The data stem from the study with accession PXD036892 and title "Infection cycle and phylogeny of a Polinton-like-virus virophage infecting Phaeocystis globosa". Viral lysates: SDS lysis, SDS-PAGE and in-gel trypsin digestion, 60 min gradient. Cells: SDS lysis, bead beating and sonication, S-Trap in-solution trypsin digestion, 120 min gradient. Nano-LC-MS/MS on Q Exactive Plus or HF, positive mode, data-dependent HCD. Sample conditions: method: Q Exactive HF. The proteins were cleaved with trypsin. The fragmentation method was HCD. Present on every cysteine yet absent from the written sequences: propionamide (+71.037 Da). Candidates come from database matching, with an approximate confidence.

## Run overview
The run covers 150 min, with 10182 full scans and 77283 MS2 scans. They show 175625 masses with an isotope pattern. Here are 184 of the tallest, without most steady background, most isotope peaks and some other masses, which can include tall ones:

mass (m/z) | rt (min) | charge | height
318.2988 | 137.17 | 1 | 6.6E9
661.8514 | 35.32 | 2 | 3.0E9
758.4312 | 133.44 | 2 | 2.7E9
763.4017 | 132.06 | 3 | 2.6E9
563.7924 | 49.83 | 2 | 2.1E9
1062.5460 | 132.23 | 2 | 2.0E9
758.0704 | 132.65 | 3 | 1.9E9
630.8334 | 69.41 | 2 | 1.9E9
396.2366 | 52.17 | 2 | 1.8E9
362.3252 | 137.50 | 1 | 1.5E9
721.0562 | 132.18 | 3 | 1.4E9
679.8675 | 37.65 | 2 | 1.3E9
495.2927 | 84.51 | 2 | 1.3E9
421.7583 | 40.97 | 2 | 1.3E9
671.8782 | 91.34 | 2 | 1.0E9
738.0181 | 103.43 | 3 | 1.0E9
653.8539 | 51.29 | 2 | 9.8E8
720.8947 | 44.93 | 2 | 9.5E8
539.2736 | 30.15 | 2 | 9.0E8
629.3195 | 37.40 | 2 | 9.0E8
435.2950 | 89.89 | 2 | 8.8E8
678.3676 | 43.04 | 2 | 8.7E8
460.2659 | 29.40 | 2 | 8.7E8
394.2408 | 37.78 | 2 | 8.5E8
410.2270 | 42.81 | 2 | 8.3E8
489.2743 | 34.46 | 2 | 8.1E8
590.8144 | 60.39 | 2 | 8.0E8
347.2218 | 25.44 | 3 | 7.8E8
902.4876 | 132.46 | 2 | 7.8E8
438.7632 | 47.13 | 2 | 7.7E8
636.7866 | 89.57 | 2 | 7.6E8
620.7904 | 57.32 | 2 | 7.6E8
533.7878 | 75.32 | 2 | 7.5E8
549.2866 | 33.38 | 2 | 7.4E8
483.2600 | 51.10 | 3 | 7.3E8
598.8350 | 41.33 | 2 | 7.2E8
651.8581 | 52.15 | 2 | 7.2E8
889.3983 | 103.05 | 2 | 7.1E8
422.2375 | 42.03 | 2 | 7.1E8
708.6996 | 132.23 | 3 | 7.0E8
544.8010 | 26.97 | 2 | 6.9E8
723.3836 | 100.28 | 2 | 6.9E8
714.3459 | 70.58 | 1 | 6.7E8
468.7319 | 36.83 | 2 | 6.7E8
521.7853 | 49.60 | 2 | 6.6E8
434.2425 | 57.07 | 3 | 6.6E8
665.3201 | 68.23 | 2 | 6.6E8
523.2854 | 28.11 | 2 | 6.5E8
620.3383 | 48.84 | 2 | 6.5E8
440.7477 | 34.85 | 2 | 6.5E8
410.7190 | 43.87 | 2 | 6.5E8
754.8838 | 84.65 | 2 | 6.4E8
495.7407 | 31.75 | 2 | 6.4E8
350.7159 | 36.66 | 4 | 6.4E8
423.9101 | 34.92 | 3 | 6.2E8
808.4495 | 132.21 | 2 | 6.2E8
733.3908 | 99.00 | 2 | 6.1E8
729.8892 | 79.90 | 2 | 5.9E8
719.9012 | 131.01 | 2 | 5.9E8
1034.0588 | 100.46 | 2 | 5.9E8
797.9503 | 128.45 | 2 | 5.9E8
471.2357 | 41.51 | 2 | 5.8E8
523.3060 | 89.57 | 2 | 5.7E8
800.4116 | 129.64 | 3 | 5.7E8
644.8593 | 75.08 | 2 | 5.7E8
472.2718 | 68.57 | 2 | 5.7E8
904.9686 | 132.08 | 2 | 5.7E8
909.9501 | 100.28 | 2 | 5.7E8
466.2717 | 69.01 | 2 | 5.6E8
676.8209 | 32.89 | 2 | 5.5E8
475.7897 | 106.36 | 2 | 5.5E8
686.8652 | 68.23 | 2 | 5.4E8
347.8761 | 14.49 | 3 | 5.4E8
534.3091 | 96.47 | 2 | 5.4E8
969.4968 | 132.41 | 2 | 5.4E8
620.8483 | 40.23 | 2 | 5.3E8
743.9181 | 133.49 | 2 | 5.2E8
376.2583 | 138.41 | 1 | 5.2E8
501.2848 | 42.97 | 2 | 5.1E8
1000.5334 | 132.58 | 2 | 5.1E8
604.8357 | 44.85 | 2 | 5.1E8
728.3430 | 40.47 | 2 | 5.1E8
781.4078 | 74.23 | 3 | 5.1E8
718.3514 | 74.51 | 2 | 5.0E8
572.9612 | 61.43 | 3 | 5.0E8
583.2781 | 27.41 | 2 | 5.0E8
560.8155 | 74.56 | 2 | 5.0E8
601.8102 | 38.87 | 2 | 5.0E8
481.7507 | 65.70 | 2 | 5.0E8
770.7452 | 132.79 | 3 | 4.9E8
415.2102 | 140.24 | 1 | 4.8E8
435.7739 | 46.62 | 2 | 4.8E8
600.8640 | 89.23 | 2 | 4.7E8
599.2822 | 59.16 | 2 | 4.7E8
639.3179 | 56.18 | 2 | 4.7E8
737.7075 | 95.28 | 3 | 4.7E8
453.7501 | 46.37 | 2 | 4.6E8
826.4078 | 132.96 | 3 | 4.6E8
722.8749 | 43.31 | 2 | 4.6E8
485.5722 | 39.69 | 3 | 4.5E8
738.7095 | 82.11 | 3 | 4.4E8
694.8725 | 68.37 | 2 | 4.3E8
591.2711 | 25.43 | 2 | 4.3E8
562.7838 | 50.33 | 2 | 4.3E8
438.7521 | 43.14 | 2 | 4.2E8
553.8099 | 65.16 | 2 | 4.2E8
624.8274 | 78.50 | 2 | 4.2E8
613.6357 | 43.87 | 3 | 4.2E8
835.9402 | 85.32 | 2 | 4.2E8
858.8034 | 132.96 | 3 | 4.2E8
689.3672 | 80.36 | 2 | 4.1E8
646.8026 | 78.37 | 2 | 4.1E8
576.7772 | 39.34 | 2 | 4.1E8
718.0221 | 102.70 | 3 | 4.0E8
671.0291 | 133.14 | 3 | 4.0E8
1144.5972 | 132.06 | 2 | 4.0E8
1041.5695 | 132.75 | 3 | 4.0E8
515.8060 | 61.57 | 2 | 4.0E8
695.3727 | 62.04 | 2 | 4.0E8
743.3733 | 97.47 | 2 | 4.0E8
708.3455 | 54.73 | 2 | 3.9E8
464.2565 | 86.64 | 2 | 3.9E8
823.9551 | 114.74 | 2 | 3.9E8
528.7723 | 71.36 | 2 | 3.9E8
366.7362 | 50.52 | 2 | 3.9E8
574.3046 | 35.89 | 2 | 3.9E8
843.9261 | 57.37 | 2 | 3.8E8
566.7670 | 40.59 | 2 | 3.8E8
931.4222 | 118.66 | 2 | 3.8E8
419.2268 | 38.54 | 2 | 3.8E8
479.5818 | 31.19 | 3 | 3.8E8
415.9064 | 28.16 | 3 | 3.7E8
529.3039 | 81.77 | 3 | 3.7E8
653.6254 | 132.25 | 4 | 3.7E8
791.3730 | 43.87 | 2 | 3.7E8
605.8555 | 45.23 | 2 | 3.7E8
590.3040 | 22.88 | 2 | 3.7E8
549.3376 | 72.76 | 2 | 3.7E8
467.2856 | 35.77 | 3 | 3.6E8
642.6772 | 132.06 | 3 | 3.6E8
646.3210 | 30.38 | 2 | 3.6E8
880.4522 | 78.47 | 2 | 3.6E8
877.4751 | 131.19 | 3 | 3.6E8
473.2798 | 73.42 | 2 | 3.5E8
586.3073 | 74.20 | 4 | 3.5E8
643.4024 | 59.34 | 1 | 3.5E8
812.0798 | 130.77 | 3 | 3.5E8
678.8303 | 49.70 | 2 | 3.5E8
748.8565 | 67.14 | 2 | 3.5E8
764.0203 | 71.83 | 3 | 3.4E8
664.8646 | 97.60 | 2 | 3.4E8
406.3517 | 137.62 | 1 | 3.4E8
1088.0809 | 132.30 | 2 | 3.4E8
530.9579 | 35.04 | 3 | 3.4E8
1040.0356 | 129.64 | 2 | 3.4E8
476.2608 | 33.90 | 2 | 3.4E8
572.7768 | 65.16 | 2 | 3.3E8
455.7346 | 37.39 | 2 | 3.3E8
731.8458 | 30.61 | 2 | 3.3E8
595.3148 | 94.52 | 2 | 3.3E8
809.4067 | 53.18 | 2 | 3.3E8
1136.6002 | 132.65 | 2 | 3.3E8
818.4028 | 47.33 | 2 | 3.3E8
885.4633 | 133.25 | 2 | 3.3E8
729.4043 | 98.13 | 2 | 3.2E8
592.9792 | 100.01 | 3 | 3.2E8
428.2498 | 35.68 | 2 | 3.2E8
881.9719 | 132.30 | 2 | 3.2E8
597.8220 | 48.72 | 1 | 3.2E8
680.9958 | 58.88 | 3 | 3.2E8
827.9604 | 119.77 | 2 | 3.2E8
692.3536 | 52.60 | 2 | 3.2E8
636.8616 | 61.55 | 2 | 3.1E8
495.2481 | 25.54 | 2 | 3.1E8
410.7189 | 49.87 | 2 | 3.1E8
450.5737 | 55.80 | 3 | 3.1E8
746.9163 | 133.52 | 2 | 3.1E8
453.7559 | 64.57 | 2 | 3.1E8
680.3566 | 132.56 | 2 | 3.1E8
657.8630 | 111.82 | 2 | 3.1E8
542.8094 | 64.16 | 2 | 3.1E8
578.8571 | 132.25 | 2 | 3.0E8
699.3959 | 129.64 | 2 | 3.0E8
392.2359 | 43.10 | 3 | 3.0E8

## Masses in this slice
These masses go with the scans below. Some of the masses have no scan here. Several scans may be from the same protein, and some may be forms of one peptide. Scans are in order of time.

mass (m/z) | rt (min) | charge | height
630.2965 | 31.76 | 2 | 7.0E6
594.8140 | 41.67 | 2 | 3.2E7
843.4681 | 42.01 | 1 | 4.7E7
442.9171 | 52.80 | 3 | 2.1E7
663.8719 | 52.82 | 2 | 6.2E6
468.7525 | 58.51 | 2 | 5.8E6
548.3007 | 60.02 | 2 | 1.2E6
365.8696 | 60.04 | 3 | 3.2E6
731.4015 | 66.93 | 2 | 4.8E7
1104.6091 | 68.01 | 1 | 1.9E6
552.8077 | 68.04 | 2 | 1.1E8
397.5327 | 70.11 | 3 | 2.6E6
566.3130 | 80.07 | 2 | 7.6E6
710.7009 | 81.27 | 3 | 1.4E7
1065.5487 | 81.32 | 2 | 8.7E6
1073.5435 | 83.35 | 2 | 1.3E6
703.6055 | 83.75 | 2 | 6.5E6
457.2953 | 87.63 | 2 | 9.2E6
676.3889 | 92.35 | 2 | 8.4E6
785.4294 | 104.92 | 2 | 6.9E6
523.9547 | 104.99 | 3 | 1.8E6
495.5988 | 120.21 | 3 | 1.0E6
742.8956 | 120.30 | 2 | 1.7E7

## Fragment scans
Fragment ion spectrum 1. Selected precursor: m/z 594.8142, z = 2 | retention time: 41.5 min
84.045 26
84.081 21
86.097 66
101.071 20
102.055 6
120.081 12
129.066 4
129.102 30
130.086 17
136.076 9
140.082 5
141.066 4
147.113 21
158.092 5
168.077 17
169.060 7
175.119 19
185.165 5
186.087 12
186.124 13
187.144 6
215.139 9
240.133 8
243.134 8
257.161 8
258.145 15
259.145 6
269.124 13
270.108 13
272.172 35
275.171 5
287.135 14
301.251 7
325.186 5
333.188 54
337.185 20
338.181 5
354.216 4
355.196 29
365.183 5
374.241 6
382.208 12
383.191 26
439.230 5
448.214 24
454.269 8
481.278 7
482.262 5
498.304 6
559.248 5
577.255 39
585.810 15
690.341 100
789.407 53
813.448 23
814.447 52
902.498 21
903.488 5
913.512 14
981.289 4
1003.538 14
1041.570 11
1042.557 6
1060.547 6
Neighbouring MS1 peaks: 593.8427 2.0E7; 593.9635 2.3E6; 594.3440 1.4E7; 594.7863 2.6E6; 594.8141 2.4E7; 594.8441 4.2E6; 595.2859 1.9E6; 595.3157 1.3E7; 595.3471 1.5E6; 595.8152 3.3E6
Peak assignments: immonium E-H2O 84.045, immonium L/I 86.097, a1 101.071, immonium E 102.055, a2 158.092, b2-H2O 168.077, b2-NH3 169.060, y1 175.119, b2 186.087, internal TL-CO 187.144, internal TL 215.139, internal LE 243.134, b3-H2O 269.124, b3-NH3 270.108, b3 287.135, y3 333.188, b4-H2O 382.208, b4-NH3 383.191, y4 448.214, b5-H2O 481.278, b5-NH3 482.262, y5-H2O 559.248, y5 577.255, p-H2O++ 585.810, y6 690.341, y7 789.407, y8 902.498, y9 1003.538, y10-H2O 1042.557, y10 1060.547
Peptide matches: {"QGTLVLEDGTR": "99%"}
From: Carbamoyl phosphate synthase ATP-binding domain-containing protein (PANT1444_LOCUS1868, A0A7S0DZ91, Phaeocystis antarctica)

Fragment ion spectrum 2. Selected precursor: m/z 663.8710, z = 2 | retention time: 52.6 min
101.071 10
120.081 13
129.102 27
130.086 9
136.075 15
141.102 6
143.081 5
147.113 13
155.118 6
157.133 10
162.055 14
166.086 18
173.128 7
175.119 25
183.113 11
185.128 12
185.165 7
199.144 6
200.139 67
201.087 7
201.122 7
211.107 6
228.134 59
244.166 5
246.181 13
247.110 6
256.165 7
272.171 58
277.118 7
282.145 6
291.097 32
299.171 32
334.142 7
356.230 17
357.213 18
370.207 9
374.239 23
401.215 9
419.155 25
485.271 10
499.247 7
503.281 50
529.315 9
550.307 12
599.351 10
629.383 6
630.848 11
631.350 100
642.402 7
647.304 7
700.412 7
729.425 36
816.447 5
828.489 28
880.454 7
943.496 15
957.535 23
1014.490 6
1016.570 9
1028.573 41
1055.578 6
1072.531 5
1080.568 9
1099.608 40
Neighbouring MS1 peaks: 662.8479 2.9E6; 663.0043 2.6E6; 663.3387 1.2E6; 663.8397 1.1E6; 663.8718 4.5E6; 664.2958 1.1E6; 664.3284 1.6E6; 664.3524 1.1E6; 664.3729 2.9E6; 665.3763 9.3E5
Peak assignments: internal AA 143.081, internal LA-CO 157.133, y1 175.119, internal LA 185.128, a2 200.139, internal AE 201.087, b2-NH3 211.107, b2 228.134, internal LAA 256.165, y2 272.171, b3-NH3 282.145, b3 299.171, b4 370.207, y3 401.215, b5 499.247, y10++ 550.307, y6 729.425, y7 828.489, y8 957.535, y9 1028.573, b10 1055.578, y10 1099.608
Peptide matches: {"NLAAEVSVK(me)EPR": "70%", "NLAAEVSVKE(me)PR": "5%"}
These differ only in where the modification sits.
From: Carbamoyl phosphate synthase ATP-binding domain-containing protein (PANT1444_LOCUS1868, A0A7S0DZ91, Phaeocystis antarctica), if the peptide is right

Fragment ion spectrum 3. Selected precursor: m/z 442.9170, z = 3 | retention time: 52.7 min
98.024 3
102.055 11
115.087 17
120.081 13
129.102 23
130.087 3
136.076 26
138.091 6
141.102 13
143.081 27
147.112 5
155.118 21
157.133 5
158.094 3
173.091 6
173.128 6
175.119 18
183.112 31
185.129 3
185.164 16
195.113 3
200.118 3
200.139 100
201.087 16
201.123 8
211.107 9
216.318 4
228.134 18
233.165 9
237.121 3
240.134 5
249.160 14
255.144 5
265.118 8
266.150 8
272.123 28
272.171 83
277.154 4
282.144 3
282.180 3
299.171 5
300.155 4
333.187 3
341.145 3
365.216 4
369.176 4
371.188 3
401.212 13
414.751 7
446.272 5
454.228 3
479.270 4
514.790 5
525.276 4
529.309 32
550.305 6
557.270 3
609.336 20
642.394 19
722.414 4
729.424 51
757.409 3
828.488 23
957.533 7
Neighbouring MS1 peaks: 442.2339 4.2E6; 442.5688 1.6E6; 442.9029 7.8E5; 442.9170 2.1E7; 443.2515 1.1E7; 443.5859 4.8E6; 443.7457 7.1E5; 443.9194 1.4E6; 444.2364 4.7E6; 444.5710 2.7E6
Peak assignments: immonium E 102.055, internal AA-CO 115.087, internal AA 143.081, internal LA-CO 157.133, y1-NH3 158.094, internal AE-CO 173.091, y1 175.119, internal LA 185.129, a2 200.139, internal AE 201.087, b2-NH3 211.107, b2 228.134, y2-NH3 255.144, internal AAE 272.123, y2 272.171, b3-NH3 282.144, b3 299.171, internal AEV 300.155, y6++ 365.216, y3 401.212, y7++ 414.751, y8++ 479.270, y9++ 514.790, y10++ 550.305, y5 642.394, y6 729.424, y7 828.488, y8 957.533
Peptide matches: {"NLAAEVSVK(me)EPR": "35%"}
From: Carbamoyl phosphate synthase ATP-binding domain-containing protein (PANT1444_LOCUS1868, A0A7S0DZ91, Phaeocystis antarctica), if the peptide is right

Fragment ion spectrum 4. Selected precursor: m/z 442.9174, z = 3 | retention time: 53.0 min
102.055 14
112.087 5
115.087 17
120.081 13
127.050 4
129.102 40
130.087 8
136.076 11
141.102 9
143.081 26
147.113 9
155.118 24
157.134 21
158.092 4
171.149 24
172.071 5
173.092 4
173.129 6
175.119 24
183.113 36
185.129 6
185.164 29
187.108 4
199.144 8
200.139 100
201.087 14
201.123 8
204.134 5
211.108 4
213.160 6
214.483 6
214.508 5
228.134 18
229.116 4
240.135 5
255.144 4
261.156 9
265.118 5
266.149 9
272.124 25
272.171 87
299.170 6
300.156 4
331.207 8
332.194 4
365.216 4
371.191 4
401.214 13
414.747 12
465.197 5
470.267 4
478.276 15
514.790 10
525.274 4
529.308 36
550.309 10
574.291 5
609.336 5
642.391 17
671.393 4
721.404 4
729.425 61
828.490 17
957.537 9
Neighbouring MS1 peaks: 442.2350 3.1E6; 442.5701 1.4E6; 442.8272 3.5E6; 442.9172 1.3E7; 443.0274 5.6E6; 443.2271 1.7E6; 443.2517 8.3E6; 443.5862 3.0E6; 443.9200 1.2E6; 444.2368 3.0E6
Peak assignments: immonium E 102.055, immonium R-NH3 112.087, internal AA-CO 115.087, internal AA 143.081, internal LA-CO 157.134, y1-NH3 158.092, internal AE-CO 173.092, y1 175.119, internal LA 185.129, internal VS 187.108, a2 200.139, internal AE 201.087, internal EV-CO 201.123, b2-NH3 211.108, b2 228.134, internal EV 229.116, y2-NH3 255.144, internal AAE 272.124, y2 272.171, b3 299.170, internal AEV 300.156, y6++ 365.216, internal AAEV 371.191, y3 401.214, y7++ 414.747, y8-H2O++ 470.267, y9++ 514.790, y10++ 550.309, y5 642.391, y6 729.425, y7 828.490, y8 957.537
Peptide matches: {"NLAAEVSVK(me)EPR": "35%"}
From: Carbamoyl phosphate synthase ATP-binding domain-containing protein (PANT1444_LOCUS1868, A0A7S0DZ91, Phaeocystis antarctica), if the peptide is right

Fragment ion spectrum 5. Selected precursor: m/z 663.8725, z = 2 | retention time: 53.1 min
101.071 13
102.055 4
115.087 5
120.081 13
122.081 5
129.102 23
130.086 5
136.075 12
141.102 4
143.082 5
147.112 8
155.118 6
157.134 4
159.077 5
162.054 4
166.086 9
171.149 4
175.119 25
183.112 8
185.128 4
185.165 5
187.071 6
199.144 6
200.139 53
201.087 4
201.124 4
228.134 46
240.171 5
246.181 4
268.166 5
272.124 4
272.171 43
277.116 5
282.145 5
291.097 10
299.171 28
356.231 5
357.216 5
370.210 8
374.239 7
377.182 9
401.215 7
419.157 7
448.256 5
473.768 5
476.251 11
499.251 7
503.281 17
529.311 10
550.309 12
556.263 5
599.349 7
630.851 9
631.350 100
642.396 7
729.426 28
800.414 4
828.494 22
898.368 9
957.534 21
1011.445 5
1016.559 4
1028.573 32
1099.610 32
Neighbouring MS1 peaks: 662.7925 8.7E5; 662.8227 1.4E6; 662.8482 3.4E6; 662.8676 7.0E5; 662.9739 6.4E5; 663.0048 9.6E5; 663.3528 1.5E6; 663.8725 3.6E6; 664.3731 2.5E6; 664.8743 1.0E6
Peak assignments: immonium E 102.055, internal AA-CO 115.087, internal AA 143.082, internal LA-CO 157.134, y1 175.119, internal LA 185.128, a2 200.139, internal AE 201.087, b2 228.134, internal AAE 272.124, y2 272.171, b3-NH3 282.145, b3 299.171, b4 370.210, y3 401.215, b5 499.251, y10++ 550.309, y5 642.396, y6 729.426, y7 828.494, y8 957.534, y9 1028.573, y10 1099.610
Peptide matches: {"NLAAEVSVK(me)EPR": "60%"}
From: Carbamoyl phosphate synthase ATP-binding domain-containing protein (PANT1444_LOCUS1868, A0A7S0DZ91, Phaeocystis antarctica), if the peptide is right

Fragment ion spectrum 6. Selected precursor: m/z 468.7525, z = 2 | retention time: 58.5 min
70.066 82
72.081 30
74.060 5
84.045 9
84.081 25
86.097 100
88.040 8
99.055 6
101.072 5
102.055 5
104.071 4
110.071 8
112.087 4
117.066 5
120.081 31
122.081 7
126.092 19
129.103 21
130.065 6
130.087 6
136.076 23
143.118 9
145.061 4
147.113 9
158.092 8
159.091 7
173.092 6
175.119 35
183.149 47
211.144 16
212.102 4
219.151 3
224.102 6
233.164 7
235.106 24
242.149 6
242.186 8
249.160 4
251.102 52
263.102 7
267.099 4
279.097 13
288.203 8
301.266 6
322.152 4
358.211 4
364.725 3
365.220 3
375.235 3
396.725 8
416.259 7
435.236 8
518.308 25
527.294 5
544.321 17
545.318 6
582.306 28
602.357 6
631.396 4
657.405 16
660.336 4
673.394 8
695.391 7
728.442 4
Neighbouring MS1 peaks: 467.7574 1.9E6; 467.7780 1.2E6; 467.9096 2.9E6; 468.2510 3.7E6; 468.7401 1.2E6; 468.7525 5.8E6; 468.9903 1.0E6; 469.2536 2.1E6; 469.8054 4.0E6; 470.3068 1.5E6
Peak assignments: immonium P 70.066, immonium L/I 86.097, immonium R-NH3 112.087, a2 117.066, immonium F 120.081, b2 145.061, y1-NH3 158.092, y1 175.119, b3-H2O 224.102, y2 322.152, internal PIF 358.211, y6-CH4SO++ 364.725, y6++ 396.725, y3 435.236, y4-CH4SO 518.308, y4 582.306, y5-CH4SO 631.396, y5 695.391, y6-CH4SO 728.442
Peptide matches: {"GSPIFLM(ox)R": "90%"}
From: biotin carboxylase (PANT1444_LOCUS14223, A0A7S0HS30, Phaeocystis antarctica)

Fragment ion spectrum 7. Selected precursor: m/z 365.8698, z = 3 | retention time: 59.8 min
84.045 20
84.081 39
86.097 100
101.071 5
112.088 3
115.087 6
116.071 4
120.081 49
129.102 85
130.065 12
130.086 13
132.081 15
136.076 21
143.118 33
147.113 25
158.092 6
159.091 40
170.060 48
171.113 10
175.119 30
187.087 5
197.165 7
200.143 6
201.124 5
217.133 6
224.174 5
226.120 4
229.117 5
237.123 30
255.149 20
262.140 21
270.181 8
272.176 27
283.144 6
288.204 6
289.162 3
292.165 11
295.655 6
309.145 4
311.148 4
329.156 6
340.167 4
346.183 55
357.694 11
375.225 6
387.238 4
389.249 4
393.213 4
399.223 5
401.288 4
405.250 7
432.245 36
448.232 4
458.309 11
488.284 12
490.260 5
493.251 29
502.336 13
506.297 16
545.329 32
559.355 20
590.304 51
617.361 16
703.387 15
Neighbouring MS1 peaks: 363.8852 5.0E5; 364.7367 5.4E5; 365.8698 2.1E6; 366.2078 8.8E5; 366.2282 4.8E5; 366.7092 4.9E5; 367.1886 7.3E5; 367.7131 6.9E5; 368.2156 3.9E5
Peak assignments: immonium K-NH3 84.081, immonium L/I 86.097, immonium R-NH3 112.088, immonium F 120.081, immonium Y 136.076, y1-NH3 158.092, y1 175.119, a2 237.123, y2 289.162, y5++ 295.655, y3-NH3 329.156, y3 346.183, b3 393.213, internal YKL 405.250, b4-H2O 488.284, y4 493.251, b4 506.297, y5 590.304, y6 703.387
Peptide matches: {"TYKLPFGNR": "99%"}
From: Carbamoyl phosphate synthase ATP-binding domain-containing protein (PANT1444_LOCUS1868, A0A7S0DZ91, Phaeocystis antarctica)

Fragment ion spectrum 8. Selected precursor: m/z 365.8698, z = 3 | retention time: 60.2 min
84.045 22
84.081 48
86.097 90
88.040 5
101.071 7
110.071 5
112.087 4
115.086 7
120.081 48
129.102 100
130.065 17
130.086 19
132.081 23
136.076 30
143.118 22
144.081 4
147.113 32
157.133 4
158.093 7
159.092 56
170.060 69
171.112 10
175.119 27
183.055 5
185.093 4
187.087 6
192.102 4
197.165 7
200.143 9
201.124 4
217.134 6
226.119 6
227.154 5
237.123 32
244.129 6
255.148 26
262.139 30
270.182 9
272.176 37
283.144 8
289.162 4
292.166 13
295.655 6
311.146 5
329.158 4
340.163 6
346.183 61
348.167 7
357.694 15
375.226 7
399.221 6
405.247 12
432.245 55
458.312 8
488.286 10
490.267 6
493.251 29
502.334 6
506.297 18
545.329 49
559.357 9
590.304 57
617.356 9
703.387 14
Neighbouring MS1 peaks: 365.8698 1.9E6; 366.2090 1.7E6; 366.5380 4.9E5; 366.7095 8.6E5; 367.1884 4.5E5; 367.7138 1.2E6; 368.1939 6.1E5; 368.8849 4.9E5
Same precursor as scan 7 and at about the same time. The peaks in common include scan 7's b4, y1, y2, y3, y4, y5, y5++ and y6.
Peak assignments: immonium K-NH3 84.081, immonium L/I 86.097, immonium R-NH3 112.087, immonium F 120.081, immonium Y 136.076, y1-NH3 158.093, y1 175.119, a2 237.123, y2 289.162, y5++ 295.655, y3-NH3 329.158, y3 346.183, internal YKL 405.247, b4-H2O 488.286, y4 493.251, b4 506.297, y5 590.304, y6 703.387
Peptide matches: {"TYKLPFGNR": "99%"}
From: Carbamoyl phosphate synthase ATP-binding domain-containing protein (PANT1444_LOCUS1868, A0A7S0DZ91, Phaeocystis antarctica)

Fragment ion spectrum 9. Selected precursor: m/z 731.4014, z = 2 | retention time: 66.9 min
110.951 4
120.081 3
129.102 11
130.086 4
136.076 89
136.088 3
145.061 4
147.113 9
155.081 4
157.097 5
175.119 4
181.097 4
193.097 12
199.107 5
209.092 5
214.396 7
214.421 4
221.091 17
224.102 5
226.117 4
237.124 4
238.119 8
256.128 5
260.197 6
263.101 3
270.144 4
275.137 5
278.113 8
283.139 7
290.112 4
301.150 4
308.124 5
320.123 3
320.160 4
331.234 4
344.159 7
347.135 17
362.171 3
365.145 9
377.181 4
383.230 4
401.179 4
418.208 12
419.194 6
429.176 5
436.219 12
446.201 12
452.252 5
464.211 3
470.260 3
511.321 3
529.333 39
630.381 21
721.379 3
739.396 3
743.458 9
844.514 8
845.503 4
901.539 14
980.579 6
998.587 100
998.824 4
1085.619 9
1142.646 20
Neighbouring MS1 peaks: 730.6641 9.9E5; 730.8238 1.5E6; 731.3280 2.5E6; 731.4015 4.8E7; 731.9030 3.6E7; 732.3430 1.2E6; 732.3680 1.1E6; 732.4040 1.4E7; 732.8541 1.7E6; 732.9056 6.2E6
Peak assignments: a2 129.102, y1-NH3 130.086, immonium Y 136.076, internal GS 145.061, y1 147.113, internal PG 155.081, b2 157.097, internal TP-H2O 181.097, internal GY-CO 193.097, internal TP 199.107, internal GY 221.091, internal PGT-H2O 238.119, internal PGT 256.128, y2 260.197, internal PTA 270.144, internal GYG 278.113, internal YGS-H2O 290.112, internal YGS 308.124, b3 320.160, y3 331.234, internal GYGS 365.145, b4 377.181, internal PTAL 383.230, a5 436.219, b5-H2O 446.201, b5 464.211, internal PGTIT 470.260, y5-H2O 511.321, y5 529.333, y6 630.381, y7 743.458, y8 844.514, y9 901.539, y10-H2O 980.579, y10 998.587, y11 1085.619, y12 1142.646
Peptide matches: {"VGYGSPGTITPTALK": "99%"}
From: AMP-dependent synthetase/ligase domain-containing protein (PANT1444_LOCUS4087, A0A7S0E8W3, Phaeocystis antarctica)

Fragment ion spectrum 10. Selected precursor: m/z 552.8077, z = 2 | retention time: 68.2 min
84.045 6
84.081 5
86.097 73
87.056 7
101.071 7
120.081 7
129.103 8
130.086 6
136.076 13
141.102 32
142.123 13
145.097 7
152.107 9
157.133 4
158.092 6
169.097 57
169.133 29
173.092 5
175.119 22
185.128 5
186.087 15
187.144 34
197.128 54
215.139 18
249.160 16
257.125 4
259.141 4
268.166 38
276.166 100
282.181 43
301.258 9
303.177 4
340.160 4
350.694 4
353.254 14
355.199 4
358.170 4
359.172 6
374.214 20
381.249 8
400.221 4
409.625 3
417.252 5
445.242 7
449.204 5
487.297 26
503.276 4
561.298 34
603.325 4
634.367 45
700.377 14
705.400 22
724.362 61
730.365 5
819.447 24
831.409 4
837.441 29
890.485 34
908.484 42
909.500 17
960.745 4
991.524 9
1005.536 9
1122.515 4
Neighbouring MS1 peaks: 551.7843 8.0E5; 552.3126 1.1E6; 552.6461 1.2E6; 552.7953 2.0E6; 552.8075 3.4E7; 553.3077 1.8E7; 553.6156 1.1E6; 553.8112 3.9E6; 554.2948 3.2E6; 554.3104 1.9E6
Peak assignments: immonium L/I 86.097, immonium Y 136.076, internal PA-CO 141.102, internal AL-CO 157.133, y1-NH3 158.092, internal PA 169.097, a2 169.133, y1 175.119, internal AL 185.128, b2 197.128, y2-NH3 259.141, b3 268.166, y2 276.166, internal PAL 282.181, a4 353.254, b4 381.249, internal PALY 445.242, internal YGID 449.204, y9++ 503.276, y5 561.298, y6 724.362, y7 837.441, y8 908.484, y9 1005.536
Peptide matches: {"VPALYGIDTR": "99%"}
From: Carbamoyl phosphate synthase ATP-binding domain-containing protein (PANT1444_LOCUS1868, A0A7S0DZ91, Phaeocystis antarctica)

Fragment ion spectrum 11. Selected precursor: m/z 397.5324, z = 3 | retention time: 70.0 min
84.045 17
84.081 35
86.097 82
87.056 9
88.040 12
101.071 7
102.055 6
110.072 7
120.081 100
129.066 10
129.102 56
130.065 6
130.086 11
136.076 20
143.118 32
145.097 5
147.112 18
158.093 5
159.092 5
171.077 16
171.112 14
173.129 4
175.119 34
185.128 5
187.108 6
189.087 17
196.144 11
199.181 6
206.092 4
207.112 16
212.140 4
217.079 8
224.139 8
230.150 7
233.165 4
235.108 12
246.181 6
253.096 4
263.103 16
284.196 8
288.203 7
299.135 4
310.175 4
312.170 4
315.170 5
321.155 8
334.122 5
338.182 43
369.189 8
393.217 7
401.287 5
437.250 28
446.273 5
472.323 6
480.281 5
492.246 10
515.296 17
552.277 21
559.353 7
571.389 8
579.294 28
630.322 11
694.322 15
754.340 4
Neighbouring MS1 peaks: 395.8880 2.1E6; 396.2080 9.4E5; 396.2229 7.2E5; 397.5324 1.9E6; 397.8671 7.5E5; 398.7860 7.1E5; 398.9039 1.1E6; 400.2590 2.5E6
Peak assignments: immonium K-NH3 84.081, immonium D 88.040, immonium F 120.081, immonium Y 136.076, y1-NH3 158.093, y1 175.119, b2-H2O 212.140, b2 230.150, y2-NH3 321.155, y2 338.182, y3 437.250, b4 492.246, y4 552.277, b6 754.340
Peptide matches: {"TKFDFDVYR": "98%"}
From: biotin carboxylase (PANT1444_LOCUS14223, A0A7S0HS30, Phaeocystis antarctica)

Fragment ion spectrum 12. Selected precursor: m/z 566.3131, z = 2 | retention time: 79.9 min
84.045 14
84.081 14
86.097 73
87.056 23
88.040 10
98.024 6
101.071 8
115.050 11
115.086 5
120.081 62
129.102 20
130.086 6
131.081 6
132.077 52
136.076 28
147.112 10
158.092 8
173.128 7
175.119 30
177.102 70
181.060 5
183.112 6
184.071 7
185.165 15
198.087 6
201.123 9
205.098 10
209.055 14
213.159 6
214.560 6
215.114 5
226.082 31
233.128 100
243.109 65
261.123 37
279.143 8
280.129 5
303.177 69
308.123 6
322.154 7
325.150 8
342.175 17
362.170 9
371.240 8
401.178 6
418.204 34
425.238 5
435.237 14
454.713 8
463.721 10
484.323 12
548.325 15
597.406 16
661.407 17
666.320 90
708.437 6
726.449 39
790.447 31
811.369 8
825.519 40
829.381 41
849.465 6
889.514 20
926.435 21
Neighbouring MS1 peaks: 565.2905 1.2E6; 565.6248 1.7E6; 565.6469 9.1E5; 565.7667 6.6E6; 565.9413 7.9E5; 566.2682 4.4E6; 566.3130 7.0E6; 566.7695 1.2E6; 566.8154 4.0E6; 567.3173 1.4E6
Peak assignments: immonium E-H2O 84.045, immonium L/I 86.097, a1 87.056, immonium Q 101.071, y1-NH3 158.092, y1 175.119, a2 215.114, b2-NH3 226.082, b2 243.109, y2 322.154, b3-NH3 325.150, b3 342.175, y3-CH4SO 371.240, y3 435.237, y4-CH4SO 484.323, y4 548.325, y5-CH4SO 597.406, y5 661.407, y6-CH4SO 726.449, y6 790.447, y7-CH4SO 825.519, y7 889.514
Peptide matches: {"NQVELLLM(ox)R": "99%"}
From: PCI domain-containing protein (PANT1444_LOCUS17592, A0A7S0HX07, Phaeocystis antarctica)

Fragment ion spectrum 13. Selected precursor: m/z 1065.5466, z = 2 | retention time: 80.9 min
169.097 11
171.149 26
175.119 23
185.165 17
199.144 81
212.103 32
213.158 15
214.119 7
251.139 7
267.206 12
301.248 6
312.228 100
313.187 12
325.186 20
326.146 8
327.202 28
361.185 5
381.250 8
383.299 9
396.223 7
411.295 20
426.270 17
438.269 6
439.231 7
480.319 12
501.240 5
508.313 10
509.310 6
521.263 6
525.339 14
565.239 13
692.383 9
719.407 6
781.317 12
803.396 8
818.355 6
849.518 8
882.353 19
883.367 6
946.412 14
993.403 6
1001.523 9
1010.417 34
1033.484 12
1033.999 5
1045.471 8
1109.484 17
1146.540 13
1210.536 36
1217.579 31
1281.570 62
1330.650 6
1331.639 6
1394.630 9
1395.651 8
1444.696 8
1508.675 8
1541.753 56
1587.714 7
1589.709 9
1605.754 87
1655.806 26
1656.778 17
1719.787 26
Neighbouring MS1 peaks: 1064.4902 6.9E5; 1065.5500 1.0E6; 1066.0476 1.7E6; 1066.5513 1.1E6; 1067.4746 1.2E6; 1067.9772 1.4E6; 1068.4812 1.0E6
Peak assignments: a2 171.149, y1 175.119, internal VL-CO 185.165, b2 199.144, internal NP 212.103, internal VL 213.158, internal VN 214.119, b3 312.228, internal PNI 325.186, internal NPN 326.146, internal LVN 327.202, y3 361.185, a4 383.299, internal PNIA 396.223, b4 411.295, internal VLVN 426.270, internal NPNI 439.231, y5-CH4SO 501.240, b5-NH3 508.313, b5 525.339, y5 565.239, b7-NH3 719.407, y7 781.317, b8 849.518, y8 882.353, y9-NH3 993.403, y9 1010.417, y10 1109.484, y11-CH4SO 1146.540, y11 1210.536, y12-CH4SO 1217.579, y12 1281.570, y13-CH4SO 1330.650, y14-CH4SO 1444.696, y15-CH4SO 1541.753, y15 1605.754, y16-CH4SO 1655.806, y16 1719.787
Peptide matches: {"VVLVNPNIATVQTSEGM(ox)ADR": "99%"}
From: Carbamoyl phosphate synthase ATP-binding domain-containing protein (PANT1444_LOCUS1868, A0A7S0DZ91, Phaeocystis antarctica)

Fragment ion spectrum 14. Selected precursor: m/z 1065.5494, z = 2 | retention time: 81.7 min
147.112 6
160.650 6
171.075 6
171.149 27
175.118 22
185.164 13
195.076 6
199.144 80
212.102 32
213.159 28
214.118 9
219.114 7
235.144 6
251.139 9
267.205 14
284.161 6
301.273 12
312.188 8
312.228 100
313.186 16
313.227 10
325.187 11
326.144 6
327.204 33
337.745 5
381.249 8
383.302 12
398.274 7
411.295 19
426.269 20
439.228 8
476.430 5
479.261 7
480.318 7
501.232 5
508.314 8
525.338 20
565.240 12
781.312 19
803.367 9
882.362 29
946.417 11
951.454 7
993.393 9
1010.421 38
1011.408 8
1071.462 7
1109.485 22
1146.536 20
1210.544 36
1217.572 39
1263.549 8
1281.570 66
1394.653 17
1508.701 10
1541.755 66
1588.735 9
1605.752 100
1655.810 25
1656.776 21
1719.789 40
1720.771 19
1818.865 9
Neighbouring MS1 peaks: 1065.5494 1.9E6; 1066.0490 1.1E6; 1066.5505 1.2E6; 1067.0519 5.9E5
Same precursor as scan 13. Shared peaks include that scan's y7, y8, y9, y10, y11, y12, y15 and y16.
Peak assignments: a2 171.149, y1 175.118, internal VL-CO 185.164, b2 199.144, internal NP 212.102, internal VL 213.159, internal VN 214.118, b3 312.228, internal PNI 325.187, internal NPN 326.144, internal LVN 327.204, a4 383.302, b4 411.295, internal VLVN 426.269, internal NPNI 439.228, b5-NH3 508.314, b5 525.338, y5 565.240, y7 781.312, y8 882.362, y9-CH4SO 946.417, y9-NH3 993.393, y9 1010.421, y10 1109.485, y11-CH4SO 1146.536, y11 1210.544, y12-CH4SO 1217.572, y12-H2O 1263.549, y12 1281.570, y13 1394.653, y14 1508.701, y15-CH4SO 1541.755, y15-NH3 1588.735, y15 1605.752, y16 1719.789, y17 1818.865
Peptide matches: {"VVLVNPNIATVQTSEGM(ox)ADR": "99%"}
From: Carbamoyl phosphate synthase ATP-binding domain-containing protein (PANT1444_LOCUS1868, A0A7S0DZ91, Phaeocystis antarctica)

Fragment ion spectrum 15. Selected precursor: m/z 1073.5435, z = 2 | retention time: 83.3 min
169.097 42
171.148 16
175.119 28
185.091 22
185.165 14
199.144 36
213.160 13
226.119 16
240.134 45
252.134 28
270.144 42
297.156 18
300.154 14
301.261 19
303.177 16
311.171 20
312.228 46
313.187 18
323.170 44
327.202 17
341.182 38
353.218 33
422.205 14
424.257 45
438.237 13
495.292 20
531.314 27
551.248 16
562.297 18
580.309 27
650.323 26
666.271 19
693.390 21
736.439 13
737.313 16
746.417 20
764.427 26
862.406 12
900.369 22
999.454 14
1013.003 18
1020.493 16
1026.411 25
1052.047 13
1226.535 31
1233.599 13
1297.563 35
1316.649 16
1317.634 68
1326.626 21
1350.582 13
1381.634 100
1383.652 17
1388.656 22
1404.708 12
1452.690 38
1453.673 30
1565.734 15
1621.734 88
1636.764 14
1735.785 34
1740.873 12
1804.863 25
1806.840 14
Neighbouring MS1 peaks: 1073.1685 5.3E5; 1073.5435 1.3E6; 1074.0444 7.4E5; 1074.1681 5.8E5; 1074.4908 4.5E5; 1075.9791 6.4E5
Peak assignments: a2 171.148, y1 175.119, b2 199.144, internal VNP 311.171, b3 312.228, internal LVN 327.202, internal LVNP 424.257, b7 736.439, y9 1026.411, y11 1226.535, y12 1297.563, y15 1621.734, y16 1735.785
Peptide matches: {"VVLVNPNIATVQTSEGM(diox)ADR": "35%"}
From: Carbamoyl phosphate synthase ATP-binding domain-containing protein (PANT1444_LOCUS1868, A0A7S0DZ91, Phaeocystis antarctica), if the peptide is right

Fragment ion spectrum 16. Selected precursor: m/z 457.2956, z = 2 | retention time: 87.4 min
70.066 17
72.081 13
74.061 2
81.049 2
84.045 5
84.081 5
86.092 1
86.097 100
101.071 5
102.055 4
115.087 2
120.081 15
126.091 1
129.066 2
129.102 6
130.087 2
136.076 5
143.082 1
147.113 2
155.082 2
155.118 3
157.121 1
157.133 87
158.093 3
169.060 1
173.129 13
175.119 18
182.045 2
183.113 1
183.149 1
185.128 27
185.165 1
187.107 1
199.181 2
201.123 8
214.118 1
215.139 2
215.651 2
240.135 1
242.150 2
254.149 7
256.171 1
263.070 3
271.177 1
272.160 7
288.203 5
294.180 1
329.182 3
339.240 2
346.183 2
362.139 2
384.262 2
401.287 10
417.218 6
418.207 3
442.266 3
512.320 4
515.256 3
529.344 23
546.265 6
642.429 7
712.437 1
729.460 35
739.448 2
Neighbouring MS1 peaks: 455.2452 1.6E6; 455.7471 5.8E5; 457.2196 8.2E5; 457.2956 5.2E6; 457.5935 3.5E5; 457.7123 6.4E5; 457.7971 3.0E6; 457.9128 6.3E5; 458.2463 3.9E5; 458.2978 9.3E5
Peak assignments: immonium Q-NH3 84.045, immonium L/I 86.097, immonium Q 101.071, a2 157.133, y1-NH3 158.093, internal LS-CO 173.129, y1 175.119, internal LS-H2O 183.113, b2 185.128, internal LS 201.123, internal LQ 242.150, b3-H2O 254.149, y2-NH3 271.177, b3 272.160, y2 288.203, internal SLQ 329.182, y3-NH3 384.262, y3 401.287, internal LSLQ 442.266, y4-NH3 512.320, y4 529.344, y5 642.429, y6-NH3 712.437, y6 729.460
Peptide matches: {"ALSLQLIR": "99%"}
From: PCI domain-containing protein (PANT1444_LOCUS17592, A0A7S0HX07, Phaeocystis antarctica)

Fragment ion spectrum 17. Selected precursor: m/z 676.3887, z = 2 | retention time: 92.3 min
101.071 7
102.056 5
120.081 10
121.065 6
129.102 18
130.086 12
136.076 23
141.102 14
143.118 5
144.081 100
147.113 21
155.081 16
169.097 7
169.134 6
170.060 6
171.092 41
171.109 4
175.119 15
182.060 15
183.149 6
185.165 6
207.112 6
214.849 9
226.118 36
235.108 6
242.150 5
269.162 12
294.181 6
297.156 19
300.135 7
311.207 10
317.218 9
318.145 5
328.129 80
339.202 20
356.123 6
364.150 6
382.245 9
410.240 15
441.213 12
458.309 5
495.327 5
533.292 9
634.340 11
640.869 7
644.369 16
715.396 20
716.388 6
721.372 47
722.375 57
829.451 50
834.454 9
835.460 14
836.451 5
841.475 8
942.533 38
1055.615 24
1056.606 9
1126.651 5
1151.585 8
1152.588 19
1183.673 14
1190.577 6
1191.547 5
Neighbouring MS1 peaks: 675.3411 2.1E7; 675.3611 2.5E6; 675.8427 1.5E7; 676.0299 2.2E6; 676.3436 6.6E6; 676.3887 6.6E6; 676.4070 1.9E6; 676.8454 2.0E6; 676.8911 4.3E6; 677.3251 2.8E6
Peak assignments: immonium E 102.056, a2 141.102, b2 169.097, y1 175.119, b3 226.118, internal GAL 242.150, a4 269.162, b4 297.156, internal PGAL 339.202, a5 382.245, b5 410.240, y4 458.309, y13++ 640.869, y6 644.369, y7 715.396, y8 829.451, y9 942.533, y10 1055.615, y11 1126.651, y12 1183.673
Peptide matches: {"APGALINAGEVLAR": "99%"}
From: biotin carboxylase (PANT1444_LOCUS14223, A0A7S0HS30, Phaeocystis antarctica)

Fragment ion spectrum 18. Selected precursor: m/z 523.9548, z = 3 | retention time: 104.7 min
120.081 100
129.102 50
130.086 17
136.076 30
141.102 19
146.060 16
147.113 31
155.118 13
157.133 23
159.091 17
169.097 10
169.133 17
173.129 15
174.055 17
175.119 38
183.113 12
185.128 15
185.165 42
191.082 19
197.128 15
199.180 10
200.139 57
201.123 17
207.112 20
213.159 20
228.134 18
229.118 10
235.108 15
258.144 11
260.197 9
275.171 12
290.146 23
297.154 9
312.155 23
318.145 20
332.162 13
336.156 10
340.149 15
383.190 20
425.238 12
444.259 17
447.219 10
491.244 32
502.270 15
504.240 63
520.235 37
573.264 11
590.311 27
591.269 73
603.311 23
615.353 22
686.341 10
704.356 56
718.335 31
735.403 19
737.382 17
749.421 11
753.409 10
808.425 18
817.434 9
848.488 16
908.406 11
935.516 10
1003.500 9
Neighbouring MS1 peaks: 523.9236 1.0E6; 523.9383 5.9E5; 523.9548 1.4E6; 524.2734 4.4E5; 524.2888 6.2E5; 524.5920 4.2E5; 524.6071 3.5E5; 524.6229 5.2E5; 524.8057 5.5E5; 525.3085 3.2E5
Peak assignments: y1 175.119, a2 185.165, b2 213.159, y2 290.146, internal PVD 312.155, internal PVDA 383.190, y4 520.235, y5-H2O 573.264, y5 591.269, y6-H2O 686.341, y6 704.356, b8-H2O 735.403, b8 753.409, y7 817.434, b9-H2O 848.488, y9 1003.500
Peptide matches: {"VLGTPVDAIIATEDR": "99%"}
From: Carbamoyl phosphate synthase ATP-binding domain-containing protein (PANT1444_LOCUS1868, A0A7S0DZ91, Phaeocystis antarctica)

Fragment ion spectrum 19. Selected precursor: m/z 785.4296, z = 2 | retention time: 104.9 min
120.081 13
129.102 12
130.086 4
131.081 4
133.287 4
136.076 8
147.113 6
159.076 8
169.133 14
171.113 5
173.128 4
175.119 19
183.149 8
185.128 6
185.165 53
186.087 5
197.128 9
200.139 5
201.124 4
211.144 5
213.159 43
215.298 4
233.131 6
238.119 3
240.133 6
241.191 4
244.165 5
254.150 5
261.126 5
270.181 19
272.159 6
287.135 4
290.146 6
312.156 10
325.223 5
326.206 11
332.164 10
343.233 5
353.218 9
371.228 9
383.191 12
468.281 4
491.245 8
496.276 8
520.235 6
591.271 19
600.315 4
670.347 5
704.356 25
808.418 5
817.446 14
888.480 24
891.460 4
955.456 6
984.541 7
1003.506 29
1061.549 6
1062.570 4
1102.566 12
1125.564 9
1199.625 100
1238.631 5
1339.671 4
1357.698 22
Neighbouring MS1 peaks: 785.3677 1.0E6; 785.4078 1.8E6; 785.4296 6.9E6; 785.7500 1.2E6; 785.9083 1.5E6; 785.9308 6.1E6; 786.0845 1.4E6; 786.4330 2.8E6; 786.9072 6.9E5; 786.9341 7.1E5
The same neutral mass as scan 18, at another charge and at about the same time. Shared peaks include scan 18's b2, y1, y2, y4, y5, y6, y7 and y9.
Peak assignments: internal GT-CO 131.081, internal GT 159.076, internal PV-CO 169.133, internal LG 171.113, y1 175.119, internal AI 185.128, a2 185.165, internal PV 197.128, b2 213.159, internal LGT-H2O 254.150, b3 270.181, internal LGT 272.159, y2 290.146, internal PVD 312.156, a4 343.233, b4-H2O 353.218, b4 371.228, internal PVDA 383.191, b5 468.281, internal PVDAI 496.276, y4 520.235, y5 591.271, y11++ 600.315, y13-H2O++ 670.347, y6 704.356, y7 817.446, y8 888.480, y9 1003.506, y10 1102.566, y11 1199.625, y13-H2O 1339.671, y13 1357.698
Peptide matches: {"VLGTPVDAIIATEDR": "99%"}
From: Carbamoyl phosphate synthase ATP-binding domain-containing protein (PANT1444_LOCUS1868, A0A7S0DZ91, Phaeocystis antarctica)

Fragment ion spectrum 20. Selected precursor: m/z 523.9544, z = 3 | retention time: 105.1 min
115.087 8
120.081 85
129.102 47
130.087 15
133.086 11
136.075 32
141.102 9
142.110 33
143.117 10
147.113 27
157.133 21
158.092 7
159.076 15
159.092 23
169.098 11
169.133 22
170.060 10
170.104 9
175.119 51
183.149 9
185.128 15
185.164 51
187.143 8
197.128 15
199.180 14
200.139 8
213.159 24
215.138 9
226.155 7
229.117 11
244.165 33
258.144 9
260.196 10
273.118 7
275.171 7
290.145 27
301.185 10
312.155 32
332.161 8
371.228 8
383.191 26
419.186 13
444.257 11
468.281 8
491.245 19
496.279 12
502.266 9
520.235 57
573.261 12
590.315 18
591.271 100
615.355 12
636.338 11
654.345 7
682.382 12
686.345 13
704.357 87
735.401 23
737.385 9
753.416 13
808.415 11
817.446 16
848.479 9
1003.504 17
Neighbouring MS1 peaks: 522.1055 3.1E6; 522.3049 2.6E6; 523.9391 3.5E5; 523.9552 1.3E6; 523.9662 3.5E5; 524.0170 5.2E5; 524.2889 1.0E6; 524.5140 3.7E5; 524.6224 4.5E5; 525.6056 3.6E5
The same precursor as scan 18 and at about the same time. Recurring here: that scan's b8, y1, y2, y4, y5, y6, y7 and y9.
Peak assignments: internal AI-CO 157.133, y1-NH3 158.092, internal GT 159.076, internal PV-CO 169.133, y1 175.119, internal AI 185.128, a2 185.164, internal PV 197.128, b2 213.159, y2-NH3 273.118, y2 290.145, internal PVD 312.155, b4 371.228, internal PVDA 383.191, y3 419.186, b5 468.281, internal PVDAI 496.279, y4 520.235, y5-H2O 573.261, y5 591.271, b7 682.382, y6-H2O 686.345, y6 704.357, b8-H2O 735.401, b8 753.416, y7 817.446, b9-H2O 848.479, y9 1003.504
Peptide matches: {"VLGTPVDAIIATEDR": "99%"}
From: Carbamoyl phosphate synthase ATP-binding domain-containing protein (PANT1444_LOCUS1868, A0A7S0DZ91, Phaeocystis antarctica)

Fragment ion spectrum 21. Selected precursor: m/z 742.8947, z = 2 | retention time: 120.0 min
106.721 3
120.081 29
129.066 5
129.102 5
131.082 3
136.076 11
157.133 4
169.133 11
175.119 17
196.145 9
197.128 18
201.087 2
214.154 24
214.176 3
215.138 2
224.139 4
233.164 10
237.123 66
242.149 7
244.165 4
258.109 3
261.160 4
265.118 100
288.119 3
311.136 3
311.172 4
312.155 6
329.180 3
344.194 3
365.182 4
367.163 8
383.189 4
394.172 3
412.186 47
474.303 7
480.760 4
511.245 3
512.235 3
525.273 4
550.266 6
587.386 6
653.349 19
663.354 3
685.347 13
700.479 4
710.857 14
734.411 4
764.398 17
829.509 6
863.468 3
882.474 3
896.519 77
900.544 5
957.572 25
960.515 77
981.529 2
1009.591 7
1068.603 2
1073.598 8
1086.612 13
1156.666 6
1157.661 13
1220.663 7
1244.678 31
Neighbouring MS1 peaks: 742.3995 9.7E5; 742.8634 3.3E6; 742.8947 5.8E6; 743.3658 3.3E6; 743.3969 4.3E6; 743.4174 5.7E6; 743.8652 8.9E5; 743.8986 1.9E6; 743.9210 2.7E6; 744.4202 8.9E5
Peak assignments: none
Peptide matches: none found

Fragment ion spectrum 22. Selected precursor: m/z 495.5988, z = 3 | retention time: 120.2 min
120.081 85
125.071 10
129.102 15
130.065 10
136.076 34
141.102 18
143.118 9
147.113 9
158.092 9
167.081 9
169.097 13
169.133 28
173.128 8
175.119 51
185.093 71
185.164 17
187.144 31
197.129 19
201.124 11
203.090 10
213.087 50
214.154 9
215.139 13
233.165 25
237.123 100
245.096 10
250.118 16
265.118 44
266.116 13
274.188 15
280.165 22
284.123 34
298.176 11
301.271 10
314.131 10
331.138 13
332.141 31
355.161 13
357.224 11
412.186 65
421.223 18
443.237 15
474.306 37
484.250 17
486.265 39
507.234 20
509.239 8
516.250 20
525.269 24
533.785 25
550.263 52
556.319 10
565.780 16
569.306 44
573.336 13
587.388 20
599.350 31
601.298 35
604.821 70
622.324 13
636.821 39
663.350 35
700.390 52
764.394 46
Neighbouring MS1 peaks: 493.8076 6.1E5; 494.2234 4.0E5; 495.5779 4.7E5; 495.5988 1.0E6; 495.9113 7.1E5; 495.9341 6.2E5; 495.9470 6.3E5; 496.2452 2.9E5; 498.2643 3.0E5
Peak assignments: none
Peptide matches: no confident match

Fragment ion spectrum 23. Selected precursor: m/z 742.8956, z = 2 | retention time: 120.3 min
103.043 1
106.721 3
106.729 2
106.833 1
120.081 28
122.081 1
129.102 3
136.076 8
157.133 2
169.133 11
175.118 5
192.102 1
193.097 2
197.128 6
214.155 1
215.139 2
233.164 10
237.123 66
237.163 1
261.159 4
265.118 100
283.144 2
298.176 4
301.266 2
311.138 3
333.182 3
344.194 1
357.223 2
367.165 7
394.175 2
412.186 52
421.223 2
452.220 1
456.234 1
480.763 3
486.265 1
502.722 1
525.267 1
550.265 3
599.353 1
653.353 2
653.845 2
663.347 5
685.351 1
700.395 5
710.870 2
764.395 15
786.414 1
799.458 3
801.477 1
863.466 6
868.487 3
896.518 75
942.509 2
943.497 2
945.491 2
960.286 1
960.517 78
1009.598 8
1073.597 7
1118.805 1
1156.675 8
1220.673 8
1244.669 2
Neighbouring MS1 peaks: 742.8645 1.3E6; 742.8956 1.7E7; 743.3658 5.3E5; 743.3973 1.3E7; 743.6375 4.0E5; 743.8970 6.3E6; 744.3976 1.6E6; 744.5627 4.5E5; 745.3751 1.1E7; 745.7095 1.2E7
Peak assignments: none
Peptide matches: no reliable match

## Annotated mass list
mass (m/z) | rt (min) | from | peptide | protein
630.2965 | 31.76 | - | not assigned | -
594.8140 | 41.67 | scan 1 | QGTLVLEDGTR | Carbamoyl phosphate synthase ATP-binding domain-containing protein (A0A7S0DZ91)
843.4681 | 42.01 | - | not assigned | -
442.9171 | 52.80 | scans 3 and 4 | NLAAEVSVK(me)EPR (only a guess) | Carbamoyl phosphate synthase ATP-binding domain-containing protein (A0A7S0DZ91), if the peptide is right
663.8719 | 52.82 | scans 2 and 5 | NLAAEVSVK(me)EPR (uncertain) | Carbamoyl phosphate synthase ATP-binding domain-containing protein (A0A7S0DZ91), if the peptide is right
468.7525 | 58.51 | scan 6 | GSPIFLM(ox)R | biotin carboxylase (A0A7S0HS30)
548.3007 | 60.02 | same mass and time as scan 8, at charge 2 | TYKLPFGNR | Carbamoyl phosphate synthase ATP-binding domain-containing protein (A0A7S0DZ91)
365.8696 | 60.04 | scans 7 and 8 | TYKLPFGNR | Carbamoyl phosphate synthase ATP-binding domain-containing protein (A0A7S0DZ91)
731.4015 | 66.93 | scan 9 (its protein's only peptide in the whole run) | VGYGSPGTITPTALK | AMP-dependent synthetase/ligase domain-containing protein (A0A7S0E8W3) (rests on one peptide)
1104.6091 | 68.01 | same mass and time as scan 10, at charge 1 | VPALYGIDTR | Carbamoyl phosphate synthase ATP-binding domain-containing protein (A0A7S0DZ91)
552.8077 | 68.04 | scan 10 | VPALYGIDTR | Carbamoyl phosphate synthase ATP-binding domain-containing protein (A0A7S0DZ91)
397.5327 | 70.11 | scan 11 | TKFDFDVYR | biotin carboxylase (A0A7S0HS30)
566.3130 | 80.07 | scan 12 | NQVELLLM(ox)R | PCI domain-containing protein (A0A7S0HX07)
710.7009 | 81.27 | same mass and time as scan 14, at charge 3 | VVLVNPNIATVQTSEGM(ox)ADR | Carbamoyl phosphate synthase ATP-binding domain-containing protein (A0A7S0DZ91)
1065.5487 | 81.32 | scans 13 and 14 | VVLVNPNIATVQTSEGM(ox)ADR | Carbamoyl phosphate synthase ATP-binding domain-containing protein (A0A7S0DZ91)
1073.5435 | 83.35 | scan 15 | VVLVNPNIATVQTSEGM(diox)ADR (only a guess) | Carbamoyl phosphate synthase ATP-binding domain-containing protein (A0A7S0DZ91), if the peptide is right
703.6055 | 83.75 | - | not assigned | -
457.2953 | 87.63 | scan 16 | ALSLQLIR | PCI domain-containing protein (A0A7S0HX07)
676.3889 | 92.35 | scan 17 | APGALINAGEVLAR | biotin carboxylase (A0A7S0HS30)
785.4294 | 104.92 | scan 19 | VLGTPVDAIIATEDR | Carbamoyl phosphate synthase ATP-binding domain-containing protein (A0A7S0DZ91)
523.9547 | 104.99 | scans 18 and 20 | VLGTPVDAIIATEDR | Carbamoyl phosphate synthase ATP-binding domain-containing protein (A0A7S0DZ91)
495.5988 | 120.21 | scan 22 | not assigned | -
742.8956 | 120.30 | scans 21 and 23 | not assigned | -

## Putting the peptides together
- Scans 1, 7, 8, 10, 13, 14, 18, 19 and 20: 5 peptides of Carbamoyl phosphate synthase ATP-binding domain-containing protein (PANT1444_LOCUS1868, A0A7S0DZ91, Phaeocystis antarctica). These scans cover residues 28-38, 140-149, 305-313, 461-480 and 532-546 of its 606 residues. Scans 2, 3, 4, 5 and 15 may belong here too.
- Scans 6, 11 and 17: 3 peptides of biotin carboxylase (PANT1444_LOCUS14223, A0A7S0HS30, Phaeocystis antarctica). These scans cover residues 31-38, 369-377 and 495-508 of its 617 residues.
- Scans 12 and 16: 2 peptides of PCI domain-containing protein (PANT1444_LOCUS17592, A0A7S0HX07, Phaeocystis antarctica). These scans cover residues 344-360 of its 416 residues.